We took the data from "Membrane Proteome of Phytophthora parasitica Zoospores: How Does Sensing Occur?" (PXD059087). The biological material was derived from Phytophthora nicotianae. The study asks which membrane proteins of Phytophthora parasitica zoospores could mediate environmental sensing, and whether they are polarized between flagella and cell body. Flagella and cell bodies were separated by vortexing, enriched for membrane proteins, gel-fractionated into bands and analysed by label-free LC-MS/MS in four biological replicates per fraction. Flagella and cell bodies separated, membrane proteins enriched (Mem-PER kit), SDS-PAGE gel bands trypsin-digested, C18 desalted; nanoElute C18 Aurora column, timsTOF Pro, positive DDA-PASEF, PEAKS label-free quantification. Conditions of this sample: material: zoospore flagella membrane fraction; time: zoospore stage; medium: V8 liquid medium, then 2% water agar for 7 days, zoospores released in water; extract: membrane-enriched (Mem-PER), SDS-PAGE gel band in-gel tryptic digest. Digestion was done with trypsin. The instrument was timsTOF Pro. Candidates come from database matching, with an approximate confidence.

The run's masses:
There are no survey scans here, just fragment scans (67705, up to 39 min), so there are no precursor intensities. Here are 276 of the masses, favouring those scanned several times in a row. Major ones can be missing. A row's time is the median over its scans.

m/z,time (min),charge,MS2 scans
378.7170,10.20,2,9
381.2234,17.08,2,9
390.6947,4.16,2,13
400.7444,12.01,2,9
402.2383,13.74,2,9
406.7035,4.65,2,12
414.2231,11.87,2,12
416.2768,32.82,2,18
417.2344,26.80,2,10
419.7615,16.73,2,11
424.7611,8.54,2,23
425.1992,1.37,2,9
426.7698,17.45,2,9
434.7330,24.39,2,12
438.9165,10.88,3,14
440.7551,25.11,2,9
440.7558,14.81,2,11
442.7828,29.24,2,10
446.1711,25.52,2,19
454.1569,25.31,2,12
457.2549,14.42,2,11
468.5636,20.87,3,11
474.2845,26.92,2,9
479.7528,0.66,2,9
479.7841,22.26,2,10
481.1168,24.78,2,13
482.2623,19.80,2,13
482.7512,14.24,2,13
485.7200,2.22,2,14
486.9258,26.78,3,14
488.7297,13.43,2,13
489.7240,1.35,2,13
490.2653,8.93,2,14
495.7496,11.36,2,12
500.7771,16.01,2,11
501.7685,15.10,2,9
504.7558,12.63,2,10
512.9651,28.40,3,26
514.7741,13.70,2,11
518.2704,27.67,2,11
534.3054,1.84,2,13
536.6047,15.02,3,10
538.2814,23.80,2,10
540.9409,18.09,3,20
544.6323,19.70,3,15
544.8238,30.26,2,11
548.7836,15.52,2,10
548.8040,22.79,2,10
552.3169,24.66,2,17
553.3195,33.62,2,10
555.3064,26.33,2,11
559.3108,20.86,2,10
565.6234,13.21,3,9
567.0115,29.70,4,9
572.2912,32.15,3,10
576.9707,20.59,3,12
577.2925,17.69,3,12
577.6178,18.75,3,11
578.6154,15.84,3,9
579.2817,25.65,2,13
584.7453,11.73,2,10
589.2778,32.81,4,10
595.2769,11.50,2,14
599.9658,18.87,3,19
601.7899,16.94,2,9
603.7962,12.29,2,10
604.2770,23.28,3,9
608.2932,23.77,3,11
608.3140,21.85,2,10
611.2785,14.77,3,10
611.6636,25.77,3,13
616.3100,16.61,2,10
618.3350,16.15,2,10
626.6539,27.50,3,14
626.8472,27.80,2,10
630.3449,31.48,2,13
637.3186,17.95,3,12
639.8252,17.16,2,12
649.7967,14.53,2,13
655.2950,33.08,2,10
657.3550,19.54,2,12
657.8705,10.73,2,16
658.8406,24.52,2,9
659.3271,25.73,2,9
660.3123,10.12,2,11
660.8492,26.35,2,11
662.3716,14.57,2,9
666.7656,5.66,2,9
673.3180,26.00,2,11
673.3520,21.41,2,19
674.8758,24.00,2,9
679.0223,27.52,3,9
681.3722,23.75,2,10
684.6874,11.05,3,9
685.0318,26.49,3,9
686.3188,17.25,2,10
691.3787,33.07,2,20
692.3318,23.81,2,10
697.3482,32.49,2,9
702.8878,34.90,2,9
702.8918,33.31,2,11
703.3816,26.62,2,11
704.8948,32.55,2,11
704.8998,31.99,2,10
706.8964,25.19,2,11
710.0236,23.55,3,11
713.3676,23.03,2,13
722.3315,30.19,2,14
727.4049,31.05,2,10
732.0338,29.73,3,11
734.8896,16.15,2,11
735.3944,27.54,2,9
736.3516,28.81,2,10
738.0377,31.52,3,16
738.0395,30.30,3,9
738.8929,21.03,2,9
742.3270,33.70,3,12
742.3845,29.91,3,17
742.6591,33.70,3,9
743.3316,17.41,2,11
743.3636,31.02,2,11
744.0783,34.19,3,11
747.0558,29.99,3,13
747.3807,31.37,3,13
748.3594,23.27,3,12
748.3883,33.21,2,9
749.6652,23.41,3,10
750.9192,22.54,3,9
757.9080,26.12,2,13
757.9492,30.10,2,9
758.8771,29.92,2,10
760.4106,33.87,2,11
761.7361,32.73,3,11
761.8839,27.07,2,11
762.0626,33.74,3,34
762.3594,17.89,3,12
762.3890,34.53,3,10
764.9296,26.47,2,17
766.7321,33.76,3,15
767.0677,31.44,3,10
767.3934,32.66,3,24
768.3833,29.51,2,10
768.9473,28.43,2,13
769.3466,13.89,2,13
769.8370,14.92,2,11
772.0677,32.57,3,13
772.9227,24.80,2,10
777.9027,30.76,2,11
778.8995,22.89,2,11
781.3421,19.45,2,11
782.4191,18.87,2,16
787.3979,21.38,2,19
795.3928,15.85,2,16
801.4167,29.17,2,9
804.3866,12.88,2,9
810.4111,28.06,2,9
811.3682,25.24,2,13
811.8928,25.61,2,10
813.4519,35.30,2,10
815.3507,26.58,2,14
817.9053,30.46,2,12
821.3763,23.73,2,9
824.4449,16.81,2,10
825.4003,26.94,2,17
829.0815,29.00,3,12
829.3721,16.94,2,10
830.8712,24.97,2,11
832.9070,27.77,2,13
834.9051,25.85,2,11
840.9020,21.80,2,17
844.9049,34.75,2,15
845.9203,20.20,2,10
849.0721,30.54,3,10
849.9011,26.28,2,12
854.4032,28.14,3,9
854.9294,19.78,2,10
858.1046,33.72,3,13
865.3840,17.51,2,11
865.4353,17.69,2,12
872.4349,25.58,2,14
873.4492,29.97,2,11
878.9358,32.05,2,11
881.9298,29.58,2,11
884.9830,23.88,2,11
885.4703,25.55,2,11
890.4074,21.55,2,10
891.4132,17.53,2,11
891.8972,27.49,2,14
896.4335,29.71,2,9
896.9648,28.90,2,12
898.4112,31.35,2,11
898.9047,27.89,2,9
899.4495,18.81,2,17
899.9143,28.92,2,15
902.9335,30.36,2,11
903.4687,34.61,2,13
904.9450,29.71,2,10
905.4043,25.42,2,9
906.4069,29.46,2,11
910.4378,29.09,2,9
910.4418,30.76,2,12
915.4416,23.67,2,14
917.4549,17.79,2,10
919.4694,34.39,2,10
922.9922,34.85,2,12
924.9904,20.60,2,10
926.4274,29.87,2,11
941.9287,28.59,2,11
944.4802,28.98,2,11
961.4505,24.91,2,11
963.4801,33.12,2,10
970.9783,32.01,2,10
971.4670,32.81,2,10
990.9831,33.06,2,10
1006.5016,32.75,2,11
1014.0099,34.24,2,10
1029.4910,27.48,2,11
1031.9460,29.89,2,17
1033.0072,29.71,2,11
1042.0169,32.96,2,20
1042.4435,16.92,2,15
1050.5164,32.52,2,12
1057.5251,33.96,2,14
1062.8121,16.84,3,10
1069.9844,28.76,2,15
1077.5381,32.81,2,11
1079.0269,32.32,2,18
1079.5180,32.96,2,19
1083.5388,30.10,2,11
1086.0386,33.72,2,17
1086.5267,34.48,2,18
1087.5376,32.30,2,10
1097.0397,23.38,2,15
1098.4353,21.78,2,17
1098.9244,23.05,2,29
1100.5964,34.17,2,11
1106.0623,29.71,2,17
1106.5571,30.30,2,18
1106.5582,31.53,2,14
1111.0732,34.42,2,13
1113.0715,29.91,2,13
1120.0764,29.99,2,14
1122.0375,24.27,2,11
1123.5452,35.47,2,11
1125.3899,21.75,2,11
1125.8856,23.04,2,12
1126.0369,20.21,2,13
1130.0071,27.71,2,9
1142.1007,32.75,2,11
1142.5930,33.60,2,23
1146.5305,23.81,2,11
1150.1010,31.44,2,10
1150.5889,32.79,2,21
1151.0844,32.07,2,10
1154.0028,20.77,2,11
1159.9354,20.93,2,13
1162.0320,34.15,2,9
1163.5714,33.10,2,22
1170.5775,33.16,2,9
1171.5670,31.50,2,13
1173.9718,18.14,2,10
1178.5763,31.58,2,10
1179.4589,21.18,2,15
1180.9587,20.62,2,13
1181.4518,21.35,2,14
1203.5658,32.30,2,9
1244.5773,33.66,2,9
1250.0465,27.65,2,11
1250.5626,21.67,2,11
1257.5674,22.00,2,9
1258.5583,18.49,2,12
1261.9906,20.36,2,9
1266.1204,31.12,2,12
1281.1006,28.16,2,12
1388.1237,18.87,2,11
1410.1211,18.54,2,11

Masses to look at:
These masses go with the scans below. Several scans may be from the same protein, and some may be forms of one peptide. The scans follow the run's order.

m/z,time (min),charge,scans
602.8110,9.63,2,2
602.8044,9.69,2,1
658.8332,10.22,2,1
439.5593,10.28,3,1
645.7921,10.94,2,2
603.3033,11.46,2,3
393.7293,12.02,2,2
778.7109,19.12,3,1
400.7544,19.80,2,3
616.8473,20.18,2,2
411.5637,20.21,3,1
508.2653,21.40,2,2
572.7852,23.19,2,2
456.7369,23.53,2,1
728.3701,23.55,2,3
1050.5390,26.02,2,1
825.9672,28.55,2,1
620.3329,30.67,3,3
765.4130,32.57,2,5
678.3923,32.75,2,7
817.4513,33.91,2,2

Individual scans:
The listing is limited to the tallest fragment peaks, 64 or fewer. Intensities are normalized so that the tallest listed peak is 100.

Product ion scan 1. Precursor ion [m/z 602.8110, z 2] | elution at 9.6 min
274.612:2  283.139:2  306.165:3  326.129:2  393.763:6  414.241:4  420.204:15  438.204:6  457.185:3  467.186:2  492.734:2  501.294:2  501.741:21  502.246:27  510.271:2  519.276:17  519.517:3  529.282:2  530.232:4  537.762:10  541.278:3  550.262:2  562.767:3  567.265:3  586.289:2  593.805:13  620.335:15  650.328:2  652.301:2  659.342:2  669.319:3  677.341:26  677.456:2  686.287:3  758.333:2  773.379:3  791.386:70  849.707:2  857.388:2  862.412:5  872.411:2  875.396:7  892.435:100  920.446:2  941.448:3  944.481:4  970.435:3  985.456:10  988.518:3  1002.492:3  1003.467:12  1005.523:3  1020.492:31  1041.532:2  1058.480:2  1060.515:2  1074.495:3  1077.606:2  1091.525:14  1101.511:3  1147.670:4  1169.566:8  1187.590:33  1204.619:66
What each peak is:
mz,ion
306.165,y2 +MR
420.204,y3 +N
519.276,y4 +V
677.341,y6 +GT
791.386,y7 +N
892.435,y8 +T
1020.492,y9 +Q
1091.525,y10 +A
414.241,b4
502.246,y4-NH3
659.342,y6-H2O
773.379,y7-H2O
875.396,y8-NH3
438.204,y8-NH3^2
1002.492,y9-H2O
1003.467,y9-NH3
501.741,y9-H2O^2
1074.495,y10-NH3
537.762,y10-NH3^2
510.271,b5-H2O
669.319,b7-NH3
593.805,precursor-H2O^2
1204.619,precursor
Call: LAQTNGTVNMR
Reliability: 99%
Runners-up: none
From: Radial spoke head protein 4 A (AM587_10014314, W2KSV1)

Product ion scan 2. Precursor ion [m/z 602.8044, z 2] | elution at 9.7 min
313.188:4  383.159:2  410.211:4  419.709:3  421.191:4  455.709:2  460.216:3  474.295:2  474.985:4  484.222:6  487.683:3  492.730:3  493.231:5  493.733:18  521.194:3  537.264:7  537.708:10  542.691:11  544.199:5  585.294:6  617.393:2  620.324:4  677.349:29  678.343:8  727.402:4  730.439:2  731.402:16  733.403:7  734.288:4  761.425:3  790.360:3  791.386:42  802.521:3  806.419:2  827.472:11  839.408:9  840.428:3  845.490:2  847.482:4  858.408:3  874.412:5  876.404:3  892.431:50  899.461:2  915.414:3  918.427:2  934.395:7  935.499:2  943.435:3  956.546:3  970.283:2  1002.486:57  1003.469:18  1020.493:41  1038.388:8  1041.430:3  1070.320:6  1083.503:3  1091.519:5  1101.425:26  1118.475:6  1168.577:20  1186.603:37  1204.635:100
The same precursor as scan 1 and at about the same time. Shared peaks include scan 1's y6, y7, y8, y9 and y10.
What each peak is:
mz,ion
620.324,y5
677.349,y6 +G
791.386,y7 +N
892.431,y8 +T
1020.493,y9 +Q
1091.519,y10 +A
313.188,b3 +LAQ
585.294,b6 +TNG
899.461,b9 +TVN
874.412,y8-H2O
1002.486,y9-H2O
1003.469,y9-NH3
537.264,y10-H2O^2
Call: LAQTNGTVNMR
Reliability: 90%
Runners-up: none
From: Radial spoke head protein 4 A (AM587_10014314, W2KSV1)

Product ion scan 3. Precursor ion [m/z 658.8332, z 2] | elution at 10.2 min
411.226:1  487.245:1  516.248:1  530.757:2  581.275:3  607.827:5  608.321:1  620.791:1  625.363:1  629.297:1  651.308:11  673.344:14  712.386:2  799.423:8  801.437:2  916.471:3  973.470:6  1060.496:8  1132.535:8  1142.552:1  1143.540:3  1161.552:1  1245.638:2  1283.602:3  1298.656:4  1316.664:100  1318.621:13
What each peak is:
mz,ion
673.344,y5
801.437,y6 +K
916.471,y7 +D
1132.535,y9 +SE
1245.638,y10 +L
1142.552,b10
1316.664,precursor
Call: ALSEDKPQSWR
Reliability: 90%
Runners-up: none
From: Radial spoke head protein 4 A (AM587_10014314, W2KSV1)

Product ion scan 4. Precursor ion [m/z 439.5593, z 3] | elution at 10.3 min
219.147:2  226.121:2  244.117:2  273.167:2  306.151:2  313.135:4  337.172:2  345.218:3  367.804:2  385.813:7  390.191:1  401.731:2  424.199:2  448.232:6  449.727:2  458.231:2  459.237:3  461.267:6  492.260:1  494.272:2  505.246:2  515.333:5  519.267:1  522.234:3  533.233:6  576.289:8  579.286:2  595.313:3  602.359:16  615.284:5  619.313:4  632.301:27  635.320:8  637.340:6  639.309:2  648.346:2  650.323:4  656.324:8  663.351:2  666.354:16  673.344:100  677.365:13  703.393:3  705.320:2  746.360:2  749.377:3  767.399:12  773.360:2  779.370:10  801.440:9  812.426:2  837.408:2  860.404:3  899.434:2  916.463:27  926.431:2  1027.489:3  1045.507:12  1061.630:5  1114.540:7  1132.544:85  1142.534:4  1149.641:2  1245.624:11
Same neutral mass as scan 3, in a different charge state and at about the same time. Recurring here: that scan's b10, y5, y6, y7, y9 and y10.
What each peak is:
mz,ion
448.232,y3 +SWR
576.289,y4 +Q
673.344,y5 +P
337.172,y5^2
801.440,y6 +K
916.463,y7 +D
1045.507,y8 +E
1132.544,y9 +S
1245.624,y10 +L
1142.534,b10
656.324,y5-NH3
899.434,y7-NH3
449.727,y7-H2O^2
1027.489,y8-H2O
1114.540,y9-H2O
226.121,int. PQ
Call: ALSEDKPQSWR
Reliability: 99%
Runners-up: none
From: Radial spoke head protein 4 A (AM587_10014314, W2KSV1)

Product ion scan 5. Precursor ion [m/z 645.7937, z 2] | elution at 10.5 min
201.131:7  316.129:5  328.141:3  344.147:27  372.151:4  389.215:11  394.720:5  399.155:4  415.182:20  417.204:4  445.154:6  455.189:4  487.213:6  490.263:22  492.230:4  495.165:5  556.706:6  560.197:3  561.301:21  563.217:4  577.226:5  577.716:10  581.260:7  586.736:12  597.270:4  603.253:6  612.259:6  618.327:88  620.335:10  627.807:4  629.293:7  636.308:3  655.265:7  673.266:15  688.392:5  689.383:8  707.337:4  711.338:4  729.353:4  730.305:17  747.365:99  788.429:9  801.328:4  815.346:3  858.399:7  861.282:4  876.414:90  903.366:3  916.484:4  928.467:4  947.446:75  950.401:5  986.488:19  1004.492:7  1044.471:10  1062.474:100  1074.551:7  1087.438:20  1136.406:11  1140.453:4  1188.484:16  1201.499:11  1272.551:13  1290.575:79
What each peak is:
mz,ion
389.215,y4
490.263,y5 +T
561.301,y6 +A
618.327,y7 +G
747.365,y8 +E
876.414,y9 +E
947.446,y10 +A
1062.474,y11 +D
344.147,b3 +DLD
415.182,b4 +A
673.266,b6 +EE
801.328,b8 +GA
729.353,y8-H2O
858.399,y9-H2O
1044.471,y11-H2O
655.265,b6-H2O
Call: DLDAEEGATGANK
Reliability: 99%
Runners-up: none
From: Radial spoke head protein 4 A (AM587_10014314, W2KSV1)

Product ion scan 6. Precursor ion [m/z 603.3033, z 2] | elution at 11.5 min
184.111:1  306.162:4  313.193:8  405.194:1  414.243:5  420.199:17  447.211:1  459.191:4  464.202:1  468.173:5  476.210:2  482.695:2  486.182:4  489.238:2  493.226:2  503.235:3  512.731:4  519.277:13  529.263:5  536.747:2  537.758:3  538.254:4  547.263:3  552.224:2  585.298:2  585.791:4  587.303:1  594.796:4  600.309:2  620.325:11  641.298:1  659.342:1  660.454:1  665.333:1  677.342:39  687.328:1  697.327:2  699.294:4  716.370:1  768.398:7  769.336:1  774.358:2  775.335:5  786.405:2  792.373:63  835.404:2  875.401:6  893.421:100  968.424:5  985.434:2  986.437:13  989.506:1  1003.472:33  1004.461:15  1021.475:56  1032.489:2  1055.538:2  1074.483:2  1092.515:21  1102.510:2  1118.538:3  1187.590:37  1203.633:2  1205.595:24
Compared with scan 1, the neutral mass is about 0.98 Da heavier. The peaks in common include scan 1's b4, y2, y3, y4 and y6. Shifted by that mass: scan 1's y7 to 792.373, y8 to 893.421, y9 to 1021.475, y10 to 1092.515.
What each peak is:
mz,ion
306.162,y2 +MR
420.199,y3 +N
519.277,y4 +V
620.325,y5 +T
677.342,y6 +G
792.373,y7 +N[+0.9840]
893.421,y8 +T
447.211,y8^2
1021.475,y9 +Q
1092.515,y10 +A
313.193,b3 +LAQ
414.243,b4 +T
529.263,b5 +N[+0.9840]
687.328,b7 +GT
786.405,b8 +V
659.342,y6-H2O
774.358,y7-H2O
775.335,y7-NH3
875.401,y8-H2O
1003.472,y9-H2O
1004.461,y9-NH3
1074.483,y10-H2O
537.758,y10-H2O^2
538.254,y10-NH3^2
768.398,b8-H2O
594.796,precursor-NH3^2
1205.595,precursor
Call: LAQTN[+0.9840]GTVNMR
Reliability: 99%
Runners-up: none
From: Radial spoke head protein 4 A (AM587_10014314, W2KSV1)

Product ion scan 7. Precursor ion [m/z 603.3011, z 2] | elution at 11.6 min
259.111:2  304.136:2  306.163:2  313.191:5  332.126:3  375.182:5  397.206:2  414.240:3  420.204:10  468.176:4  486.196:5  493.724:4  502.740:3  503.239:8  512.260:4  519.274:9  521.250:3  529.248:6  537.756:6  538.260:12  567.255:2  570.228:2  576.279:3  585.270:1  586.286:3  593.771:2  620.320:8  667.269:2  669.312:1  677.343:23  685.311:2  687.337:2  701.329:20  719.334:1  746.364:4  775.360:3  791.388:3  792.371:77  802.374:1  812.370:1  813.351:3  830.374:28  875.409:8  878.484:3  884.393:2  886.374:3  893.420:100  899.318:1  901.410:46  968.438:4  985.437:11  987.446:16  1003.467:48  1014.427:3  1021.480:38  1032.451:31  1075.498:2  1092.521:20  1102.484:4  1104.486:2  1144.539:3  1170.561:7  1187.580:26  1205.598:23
Same precursor as scan 6 and at about the same time. Recurring here: that scan's y3, y4, y5, y6, y7, y8, y9 and y10.
What each peak is:
mz,ion
306.163,y2 +MR
420.204,y3 +N
519.274,y4 +V
620.320,y5 +T
677.343,y6 +G
792.371,y7 +N[+0.9840]
893.420,y8 +T
1021.480,y9 +Q
1092.521,y10 +A
313.191,b3 +LAQ
414.240,b4 +T
586.286,b6 +N[+0.9840]G
687.337,b7 +T
875.409,y8-H2O
1003.467,y9-H2O
1075.498,y10-NH3
537.756,y10-H2O^2
397.206,b4-NH3
1205.598,precursor
Call: LAQTN[+0.9840]GTVNMR
Reliability: 99%
Runners-up: none
From: Radial spoke head protein 4 A (AM587_10014314, W2KSV1)

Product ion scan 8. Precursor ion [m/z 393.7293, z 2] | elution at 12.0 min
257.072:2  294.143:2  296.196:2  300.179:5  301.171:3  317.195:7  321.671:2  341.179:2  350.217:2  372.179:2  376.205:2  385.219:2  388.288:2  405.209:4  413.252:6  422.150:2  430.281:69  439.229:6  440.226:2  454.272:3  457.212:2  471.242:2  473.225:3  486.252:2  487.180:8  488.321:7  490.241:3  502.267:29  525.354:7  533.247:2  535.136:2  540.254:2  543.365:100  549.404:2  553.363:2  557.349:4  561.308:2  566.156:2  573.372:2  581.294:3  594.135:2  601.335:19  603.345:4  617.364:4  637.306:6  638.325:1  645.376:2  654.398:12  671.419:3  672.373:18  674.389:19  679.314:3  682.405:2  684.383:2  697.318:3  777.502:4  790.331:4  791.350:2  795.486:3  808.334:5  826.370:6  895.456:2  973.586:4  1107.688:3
What each peak is:
mz,ion
317.195,y3 +AAR
430.281,y4 +L
543.365,y5 +I
671.419,y6 +Q
413.252,y4-NH3
654.398,y6-NH3
385.219,precursor-NH3^2
Call: DQILAAR
Reliability: 70%
Runners-up: another sequence or form (confidence 30%)
From: Radial spoke head protein 4 A (AM587_10014314, W2KSV1), if the peptide is right

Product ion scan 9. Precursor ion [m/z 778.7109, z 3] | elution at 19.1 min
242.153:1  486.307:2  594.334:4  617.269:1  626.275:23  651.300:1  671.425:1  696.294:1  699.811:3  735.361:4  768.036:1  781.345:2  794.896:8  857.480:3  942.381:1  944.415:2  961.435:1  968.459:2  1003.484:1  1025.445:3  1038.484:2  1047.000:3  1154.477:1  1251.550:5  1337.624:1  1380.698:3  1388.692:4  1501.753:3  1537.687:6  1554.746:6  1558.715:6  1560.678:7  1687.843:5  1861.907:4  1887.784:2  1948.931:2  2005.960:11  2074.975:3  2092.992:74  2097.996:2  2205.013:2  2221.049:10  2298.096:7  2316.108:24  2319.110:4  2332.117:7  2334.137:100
What each peak is:
mz,ion
486.307,y4
671.425,y6 +GK
857.480,y8 +GE
1388.692,y13
1501.753,y14 +L
794.896,y15^2 +S
1687.843,y16 +V
1861.907,y17 +C[+71.0371]
1948.931,y18 +S
2005.960,y19 +G
1003.484,y19^2
2092.992,y20 +S
1047.000,y20^2
2221.049,y21 +Q
242.153,b2 +LQ
2074.975,y20-H2O
1038.484,y20-NH3^2
2334.137,precursor
Call: LQSGSC[+71.0371]VSLSEDAEGEGKPTLR
Reliability: 90%
Runners-up: none
From: Radial spoke head protein 4 A (AM587_10014314, W2KSV1)

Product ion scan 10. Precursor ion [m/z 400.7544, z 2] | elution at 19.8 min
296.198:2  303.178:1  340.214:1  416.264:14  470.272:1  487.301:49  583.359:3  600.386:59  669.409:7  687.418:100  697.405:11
What each peak is:
mz,ion
303.178,y2 +QR
416.264,y3 +L
487.301,y4 +A
600.386,y5 +L
687.418,y6 +S
470.272,y4-NH3
583.359,y5-NH3
669.409,y6-H2O
296.198,b3-H2O
Call: LSLALQR
Reliability: 99%
Runners-up: none
From: Radial spoke head protein 4 A (AM587_10014314, W2KSV1)

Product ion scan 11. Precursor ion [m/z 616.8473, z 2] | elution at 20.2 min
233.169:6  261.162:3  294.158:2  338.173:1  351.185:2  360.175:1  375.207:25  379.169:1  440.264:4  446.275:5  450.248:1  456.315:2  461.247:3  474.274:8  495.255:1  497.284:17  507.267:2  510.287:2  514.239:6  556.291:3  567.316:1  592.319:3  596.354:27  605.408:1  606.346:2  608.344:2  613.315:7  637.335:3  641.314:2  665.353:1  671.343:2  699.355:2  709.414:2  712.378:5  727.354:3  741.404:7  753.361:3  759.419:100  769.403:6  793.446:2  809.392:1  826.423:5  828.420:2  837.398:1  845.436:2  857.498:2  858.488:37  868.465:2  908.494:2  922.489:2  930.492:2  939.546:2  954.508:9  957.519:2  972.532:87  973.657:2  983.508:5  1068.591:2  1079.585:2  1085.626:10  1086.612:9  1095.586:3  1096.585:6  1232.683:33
What each peak is:
mz,ion
440.264,y4
497.284,y5 +G
596.354,y6 +V
759.419,y7 +Y
858.488,y8 +V
972.532,y9 +N
1085.626,y10 +L
261.162,b2 +FL
375.207,b3 +N
474.274,b4 +V
637.335,b5 +Y
930.492,b8 +VGH
1068.591,y10-NH3
233.169,a2
1232.683,precursor
294.158,int. VGH
Call: FLNVYVGHGVK
Reliability: 99%
Runners-up: none
From: Radial spoke head protein 4 A (AM587_10014314, W2KSV1)

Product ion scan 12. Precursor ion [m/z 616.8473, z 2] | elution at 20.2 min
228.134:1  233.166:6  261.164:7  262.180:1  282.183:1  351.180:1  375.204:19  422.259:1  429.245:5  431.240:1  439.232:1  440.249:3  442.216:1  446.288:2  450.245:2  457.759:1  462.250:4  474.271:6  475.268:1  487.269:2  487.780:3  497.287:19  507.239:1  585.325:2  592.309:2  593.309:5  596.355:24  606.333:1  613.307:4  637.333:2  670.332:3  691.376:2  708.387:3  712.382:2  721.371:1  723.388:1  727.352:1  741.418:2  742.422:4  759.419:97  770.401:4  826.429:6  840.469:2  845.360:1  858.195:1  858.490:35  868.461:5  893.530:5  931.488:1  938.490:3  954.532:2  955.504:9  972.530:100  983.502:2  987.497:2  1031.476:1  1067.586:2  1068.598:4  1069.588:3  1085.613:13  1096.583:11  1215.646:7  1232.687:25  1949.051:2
Same precursor as scan 11 and at about the same time. Recurring here: scan 11's b4, b5, y5, y6, y7, y8, y9 and y10.
What each peak is:
mz,ion
497.287,y5
596.355,y6 +V
759.419,y7 +Y
858.490,y8 +V
972.530,y9 +N
1085.613,y10 +L
261.164,b2 +FL
375.204,b3 +N
474.271,b4 +V
637.333,b5 +Y
987.497,b9
955.504,y9-NH3
1068.598,y10-NH3
233.166,a2
1232.687,precursor
228.134,int. LN
351.180,int. VGHG
Call: FLNVYVGHGVK
Reliability: 99%
Runners-up: none
From: Radial spoke head protein 4 A (AM587_10014314, W2KSV1)

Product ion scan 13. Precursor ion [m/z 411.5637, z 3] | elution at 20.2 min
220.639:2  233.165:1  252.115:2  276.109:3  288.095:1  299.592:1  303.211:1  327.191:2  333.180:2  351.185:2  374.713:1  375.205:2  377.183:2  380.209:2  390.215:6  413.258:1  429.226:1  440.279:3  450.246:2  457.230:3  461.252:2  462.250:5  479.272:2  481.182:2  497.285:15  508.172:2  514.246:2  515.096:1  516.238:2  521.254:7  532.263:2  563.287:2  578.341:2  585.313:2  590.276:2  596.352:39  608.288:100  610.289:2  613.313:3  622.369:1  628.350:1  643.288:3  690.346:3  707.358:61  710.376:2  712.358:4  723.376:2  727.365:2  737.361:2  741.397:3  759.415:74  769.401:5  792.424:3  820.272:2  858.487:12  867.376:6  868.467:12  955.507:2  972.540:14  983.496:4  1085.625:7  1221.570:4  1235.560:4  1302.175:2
Same neutral mass as scan 11, at another charge and at about the same time. Recurring here: that scan's b3, y5, y6, y7, y8, y9 and y10.
What each peak is:
mz,ion
497.285,y5
596.352,y6 +V
759.415,y7 +Y
380.209,y7^2
858.487,y8 +V
972.540,y9 +N
1085.625,y10 +L
375.205,b3 +FLN
955.507,y9-NH3
457.230,b8-NH3^2
233.165,a2
377.183,int. NVY
Call: FLNVYVGHGVK
Reliability: 99%
Runners-up: none
From: Radial spoke head protein 4 A (AM587_10014314, W2KSV1)

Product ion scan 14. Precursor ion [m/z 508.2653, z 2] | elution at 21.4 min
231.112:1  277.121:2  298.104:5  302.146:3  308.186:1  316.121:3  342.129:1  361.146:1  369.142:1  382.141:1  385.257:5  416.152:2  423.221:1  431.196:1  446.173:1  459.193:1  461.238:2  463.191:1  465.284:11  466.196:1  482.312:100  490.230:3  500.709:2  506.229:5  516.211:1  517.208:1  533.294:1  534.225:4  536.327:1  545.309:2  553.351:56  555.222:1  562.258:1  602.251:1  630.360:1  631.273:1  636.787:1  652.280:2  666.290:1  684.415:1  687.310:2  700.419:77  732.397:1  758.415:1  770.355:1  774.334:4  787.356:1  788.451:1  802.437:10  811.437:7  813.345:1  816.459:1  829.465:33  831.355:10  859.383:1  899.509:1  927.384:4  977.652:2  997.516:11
What each peak is:
mz,ion
385.257,y3 +PLR
482.312,y4 +P
553.351,y5 +A
700.419,y6 +F
829.465,y7 +E
316.121,b3 +GEE
463.191,b4 +F
534.225,b5 +A
631.273,b6 +P
465.284,y4-NH3
536.327,y5-NH3
298.104,b3-H2O
516.211,b5-H2O
506.229,a5
277.121,int. EF
Call: GEEFAPPLR
Reliability: 99%
Runners-up: none
From: Radial spoke head protein 4 A (AM587_10014314, W2KSV1)

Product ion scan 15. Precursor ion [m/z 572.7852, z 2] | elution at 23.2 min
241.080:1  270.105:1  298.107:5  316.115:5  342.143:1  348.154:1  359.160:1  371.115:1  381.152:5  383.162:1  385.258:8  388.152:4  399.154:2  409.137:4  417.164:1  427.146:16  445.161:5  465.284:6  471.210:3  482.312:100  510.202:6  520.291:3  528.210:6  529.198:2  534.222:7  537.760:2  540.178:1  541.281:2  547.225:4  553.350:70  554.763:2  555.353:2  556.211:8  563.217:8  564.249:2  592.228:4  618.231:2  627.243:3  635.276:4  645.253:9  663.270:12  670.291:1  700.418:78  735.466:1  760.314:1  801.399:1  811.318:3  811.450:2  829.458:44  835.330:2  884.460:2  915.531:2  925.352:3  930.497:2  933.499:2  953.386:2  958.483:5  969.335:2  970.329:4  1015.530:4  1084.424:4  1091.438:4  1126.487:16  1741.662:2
Compared with scan 14, this peptide measures about 129.04 Da heavier. The peaks in common include scan 14's y3, y4, y5, y6 and y7. Moved by the same mass: scan 14's b3 to 445.161 (b4 here), b4 to 592.228 (b5 here), b5 to 663.270 (b6 here), b6 to 760.314 (b7 here).
What each peak is:
mz,ion
385.258,y3 +PLR
482.312,y4 +P
553.350,y5 +A
700.418,y6 +F
829.458,y7 +E
1015.530,y9 +GE
316.115,b3 +EGE
445.161,b4 +E
592.228,b5 +F
663.270,b6 +A
760.314,b7 +P
465.284,y4-NH3
811.450,y7-H2O
298.107,b3-H2O
427.146,b4-H2O
645.253,b6-H2O
417.164,a4
Call: EGEEFAPPLR
Reliability: 99%
Runners-up: none
From: Radial spoke head protein 4 A (AM587_10014314, W2KSV1)

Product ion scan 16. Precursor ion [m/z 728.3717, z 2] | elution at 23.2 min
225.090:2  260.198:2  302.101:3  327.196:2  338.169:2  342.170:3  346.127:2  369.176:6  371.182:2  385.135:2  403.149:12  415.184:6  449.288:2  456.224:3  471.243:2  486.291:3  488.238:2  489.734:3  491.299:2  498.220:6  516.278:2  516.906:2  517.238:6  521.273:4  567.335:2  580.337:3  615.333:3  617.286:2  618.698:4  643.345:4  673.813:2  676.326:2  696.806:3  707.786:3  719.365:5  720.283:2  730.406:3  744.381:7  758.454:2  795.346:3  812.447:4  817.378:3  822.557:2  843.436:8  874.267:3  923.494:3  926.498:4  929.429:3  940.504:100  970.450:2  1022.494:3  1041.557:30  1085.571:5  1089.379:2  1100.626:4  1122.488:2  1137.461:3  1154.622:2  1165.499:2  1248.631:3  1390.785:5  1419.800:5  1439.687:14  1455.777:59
What each peak is:
mz,ion
260.198,y2 +IK
486.291,y4 +PE
615.333,y5 +E
744.381,y6 +E
843.436,y7 +V
940.504,y8 +P
1041.557,y9 +T
521.273,y9^2
1154.622,y10 +I
302.101,b3 +EGD
415.184,b4 +I
970.450,b9
498.220,b5-H2O
719.365,precursor-H2O^2
Call: EGDITPVEEPEIK
Reliability: 99%
Runners-up: none
From: Radial spoke head protein 4 A (AM587_10014314, W2KSV1)

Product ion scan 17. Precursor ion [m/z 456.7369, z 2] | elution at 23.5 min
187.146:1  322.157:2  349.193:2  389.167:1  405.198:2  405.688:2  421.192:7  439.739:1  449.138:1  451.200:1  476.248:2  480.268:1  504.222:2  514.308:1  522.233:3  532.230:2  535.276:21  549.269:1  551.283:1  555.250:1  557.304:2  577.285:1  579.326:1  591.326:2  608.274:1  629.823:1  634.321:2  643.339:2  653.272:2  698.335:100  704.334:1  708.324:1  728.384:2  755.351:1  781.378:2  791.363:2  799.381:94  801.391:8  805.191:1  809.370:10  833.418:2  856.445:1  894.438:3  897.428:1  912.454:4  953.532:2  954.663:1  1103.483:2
What each peak is:
mz,ion
349.193,y3 +AMK
535.276,y4 +W
698.335,y5 +Y
799.381,y6 +T
781.378,y6-H2O
187.146,a2
389.167,int. WAM
451.200,int. TYW
522.233,int. TYWA
Call: LTYWAMK
Reliability: 95%
Runners-up: none
From: Radial spoke head protein 4 A (AM587_10014314, W2KSV1)

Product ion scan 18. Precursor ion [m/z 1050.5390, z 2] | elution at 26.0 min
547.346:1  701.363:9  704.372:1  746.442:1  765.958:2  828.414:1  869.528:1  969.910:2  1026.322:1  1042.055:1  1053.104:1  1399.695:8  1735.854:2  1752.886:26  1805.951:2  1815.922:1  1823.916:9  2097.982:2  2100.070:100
What each peak is:
mz,ion
547.346,y5
746.442,y7 +AQ
828.414,y16^2
1752.886,y17 +P
1823.916,y18 +A
701.363,b6
2100.070,precursor
Call: YLAPQQPPTADGDAQLSSIK
Reliability: 90%
Runners-up: none
From: Radial spoke head protein 4 A (AM587_10014314, W2KSV1)

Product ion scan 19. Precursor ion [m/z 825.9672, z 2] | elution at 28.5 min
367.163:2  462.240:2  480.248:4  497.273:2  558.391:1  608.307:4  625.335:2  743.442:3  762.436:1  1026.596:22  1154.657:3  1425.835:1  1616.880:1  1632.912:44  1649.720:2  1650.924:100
What each peak is:
mz,ion
743.442,y7
1026.596,y10 +PSV
1154.657,y11 +Q
497.273,b5
625.335,b6 +Q
367.163,b4-NH3
480.248,b5-NH3
608.307,b6-NH3
1650.924,precursor
Call: QPGTLQPSVGEVAIVR
Reliability: 60%
Runners-up: another sequence or form (confidence 40%)
From: Radial spoke head protein 4 A (AM587_10014314, W2KSV1), if the peptide is right

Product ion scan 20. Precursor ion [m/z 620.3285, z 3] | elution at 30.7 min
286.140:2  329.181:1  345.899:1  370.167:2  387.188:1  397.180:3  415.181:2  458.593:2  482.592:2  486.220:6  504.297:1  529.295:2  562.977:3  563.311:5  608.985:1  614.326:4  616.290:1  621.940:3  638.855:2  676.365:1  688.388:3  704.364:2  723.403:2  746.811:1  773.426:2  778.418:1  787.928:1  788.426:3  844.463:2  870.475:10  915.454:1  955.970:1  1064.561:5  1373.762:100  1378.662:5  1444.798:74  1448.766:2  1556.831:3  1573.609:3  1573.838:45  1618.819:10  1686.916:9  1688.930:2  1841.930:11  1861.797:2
What each peak is:
mz,ion
529.295,y5
676.365,y6 +F
773.426,y7 +P
870.475,y8 +P
1064.561,y10 +GH
638.855,y12^2 +VL
1373.762,y13 +P
1444.798,y14 +A
1573.838,y15 +E
1686.916,y16 +L
562.977,y16^3
286.140,b3 +GDL
415.181,b4 +E
486.220,b5 +A
1556.831,y15-NH3
778.418,y15-H2O^2
387.188,a4
614.326,precursor-H2O^3
504.297,int. PVLGH
563.311,y16^3+i
Call: GDLEAPVLGHPPFPGVEK
Reliability: 99%
Runners-up: none
From: Radial spoke head protein 4 A (AM587_10014314, W2KSV1)

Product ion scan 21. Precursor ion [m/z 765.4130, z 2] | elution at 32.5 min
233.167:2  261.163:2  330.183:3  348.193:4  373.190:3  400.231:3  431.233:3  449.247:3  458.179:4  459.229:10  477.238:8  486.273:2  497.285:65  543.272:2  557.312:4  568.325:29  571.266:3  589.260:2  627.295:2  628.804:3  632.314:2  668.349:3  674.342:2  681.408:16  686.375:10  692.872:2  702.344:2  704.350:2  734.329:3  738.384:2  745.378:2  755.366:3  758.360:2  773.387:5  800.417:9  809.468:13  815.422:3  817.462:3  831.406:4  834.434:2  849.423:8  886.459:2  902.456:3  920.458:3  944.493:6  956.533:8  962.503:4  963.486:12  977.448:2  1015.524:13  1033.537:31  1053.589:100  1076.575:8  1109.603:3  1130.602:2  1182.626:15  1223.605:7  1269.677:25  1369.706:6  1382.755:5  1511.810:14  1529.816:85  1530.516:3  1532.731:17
What each peak is:
mz,ion
400.231,y3 +PQR
497.285,y4 +P
568.325,y5 +A
681.408,y6 +L
809.468,y7 +Q
956.533,y8 +F
1053.589,y9 +P
1182.626,y10 +E
1269.677,y11 +S
1382.755,y12 +L
261.163,b2 +FL
348.193,b3 +S
477.238,b4 +E
849.423,b7 +PFQ
962.503,b8 +L
1033.537,b9 +A
1130.602,b10 +P
330.183,b3-H2O
459.229,b4-H2O
831.406,b7-H2O
944.493,b8-H2O
1015.524,b9-H2O
233.167,a2
1529.816,precursor
373.190,int. PFQ
486.273,int. PFQL
557.312,int. PFQLA
Call: FLSEPFQLAPPQR
Reliability: 99%
Runners-up: none
From: Radial spoke head protein 4 A (AM587_10014314, W2KSV1)

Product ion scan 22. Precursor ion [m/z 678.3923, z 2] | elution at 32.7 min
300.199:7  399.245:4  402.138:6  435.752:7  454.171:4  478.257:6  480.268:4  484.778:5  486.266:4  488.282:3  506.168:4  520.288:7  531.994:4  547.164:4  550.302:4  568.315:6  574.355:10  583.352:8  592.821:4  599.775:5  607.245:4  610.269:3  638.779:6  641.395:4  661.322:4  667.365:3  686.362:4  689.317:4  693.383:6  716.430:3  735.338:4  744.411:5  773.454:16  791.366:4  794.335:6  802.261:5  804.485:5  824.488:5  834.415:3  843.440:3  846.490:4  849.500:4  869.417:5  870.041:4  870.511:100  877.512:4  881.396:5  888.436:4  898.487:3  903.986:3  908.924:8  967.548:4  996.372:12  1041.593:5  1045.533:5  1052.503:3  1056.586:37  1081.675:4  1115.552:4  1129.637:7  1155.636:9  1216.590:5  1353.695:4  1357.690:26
What each peak is:
mz,ion
574.355,y6
716.430,y8 +AA
773.454,y9 +G
870.511,y10 +P
435.752,y10^2
1056.586,y11 +W
1155.636,y12 +V
486.266,b4
520.288,y11-NH3^2
693.383,b7-H2O
Call: SLVWPGAASIAVGK
Reliability: 90%
Runners-up: none
From: Radial spoke head protein 4 A (AM587_10014314, W2KSV1)

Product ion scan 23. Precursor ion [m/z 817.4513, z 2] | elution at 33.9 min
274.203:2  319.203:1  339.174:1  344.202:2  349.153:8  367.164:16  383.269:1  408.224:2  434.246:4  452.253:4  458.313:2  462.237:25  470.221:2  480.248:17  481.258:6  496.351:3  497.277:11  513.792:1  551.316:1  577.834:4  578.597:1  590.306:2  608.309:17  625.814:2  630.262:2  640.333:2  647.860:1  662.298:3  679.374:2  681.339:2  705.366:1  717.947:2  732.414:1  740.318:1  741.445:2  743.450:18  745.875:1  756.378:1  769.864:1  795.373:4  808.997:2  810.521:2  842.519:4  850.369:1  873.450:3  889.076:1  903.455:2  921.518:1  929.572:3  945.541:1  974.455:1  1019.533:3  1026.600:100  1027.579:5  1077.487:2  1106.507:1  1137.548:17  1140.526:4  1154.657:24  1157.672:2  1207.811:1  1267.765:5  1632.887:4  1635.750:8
What each peak is:
mz,ion
458.313,y4
743.450,y7 +GEV
842.519,y8 +V
1026.600,y10 +PS
1154.657,y11 +Q
577.834,y11^2
367.164,b4
480.248,b5 +L
608.309,b6 +Q
705.366,b7 +P
349.153,b4-H2O
462.237,b5-H2O
590.306,b6-H2O
873.450,b9-H2O
452.253,a5
383.269,int. VAIV
497.277,int. PGTLQ
Call: [-17.0265]-QPGTLQPSVGEVAIVR
Reliability: 90%
Runners-up: none
From: Radial spoke head protein 4 A (AM587_10014314, W2KSV1)

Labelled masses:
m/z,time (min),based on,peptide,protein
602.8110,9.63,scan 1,LAQTNGTVNMR,Radial spoke head protein 4 A (W2KSV1)
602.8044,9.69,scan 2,LAQTNGTVNMR,Radial spoke head protein 4 A (W2KSV1)
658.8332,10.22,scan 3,ALSEDKPQSWR,Radial spoke head protein 4 A (W2KSV1)
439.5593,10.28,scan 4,ALSEDKPQSWR,Radial spoke head protein 4 A (W2KSV1)
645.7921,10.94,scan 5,DLDAEEGATGANK,Radial spoke head protein 4 A (W2KSV1)
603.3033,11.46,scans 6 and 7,LAQTN[+0.9840]GTVNMR,Radial spoke head protein 4 A (W2KSV1)
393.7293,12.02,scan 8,DQILAAR (uncertain),"Radial spoke head protein 4 A (W2KSV1), if the peptide is right"
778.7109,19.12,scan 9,LQSGSC[+71.0371]VSLSEDAEGEGKPTLR,Radial spoke head protein 4 A (W2KSV1)
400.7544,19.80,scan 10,LSLALQR,Radial spoke head protein 4 A (W2KSV1)
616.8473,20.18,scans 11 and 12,FLNVYVGHGVK,Radial spoke head protein 4 A (W2KSV1)
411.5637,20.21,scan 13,FLNVYVGHGVK,Radial spoke head protein 4 A (W2KSV1)
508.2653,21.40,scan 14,GEEFAPPLR,Radial spoke head protein 4 A (W2KSV1)
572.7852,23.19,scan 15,EGEEFAPPLR,Radial spoke head protein 4 A (W2KSV1)
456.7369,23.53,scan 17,LTYWAMK,Radial spoke head protein 4 A (W2KSV1)
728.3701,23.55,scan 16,EGDITPVEEPEIK,Radial spoke head protein 4 A (W2KSV1)
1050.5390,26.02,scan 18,YLAPQQPPTADGDAQLSSIK,Radial spoke head protein 4 A (W2KSV1)
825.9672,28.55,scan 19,QPGTLQPSVGEVAIVR (uncertain),"Radial spoke head protein 4 A (W2KSV1), if the peptide is right"
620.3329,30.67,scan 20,GDLEAPVLGHPPFPGVEK,Radial spoke head protein 4 A (W2KSV1)
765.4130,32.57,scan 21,FLSEPFQLAPPQR,Radial spoke head protein 4 A (W2KSV1)
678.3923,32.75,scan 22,SLVWPGAASIAVGK,Radial spoke head protein 4 A (W2KSV1)
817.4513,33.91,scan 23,[-17.0265]-QPGTLQPSVGEVAIVR,Radial spoke head protein 4 A (W2KSV1)

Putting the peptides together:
- Scans 1, 2, 3, 4, 5, 6, 7, 9, 10, 11, 12, 13, 14, 15, 16, 17, 18, 20, 21, 22 and 23: 15 peptides of Radial spoke head protein 4 A (AM587_10014314, W2KSV1). These scans cover residues 56-75, 134-151, 178-197, 227-244, 271-283, 325-345, 349-378 and 380-425 of its 447 residues. Scans 8 and 19 may belong here too.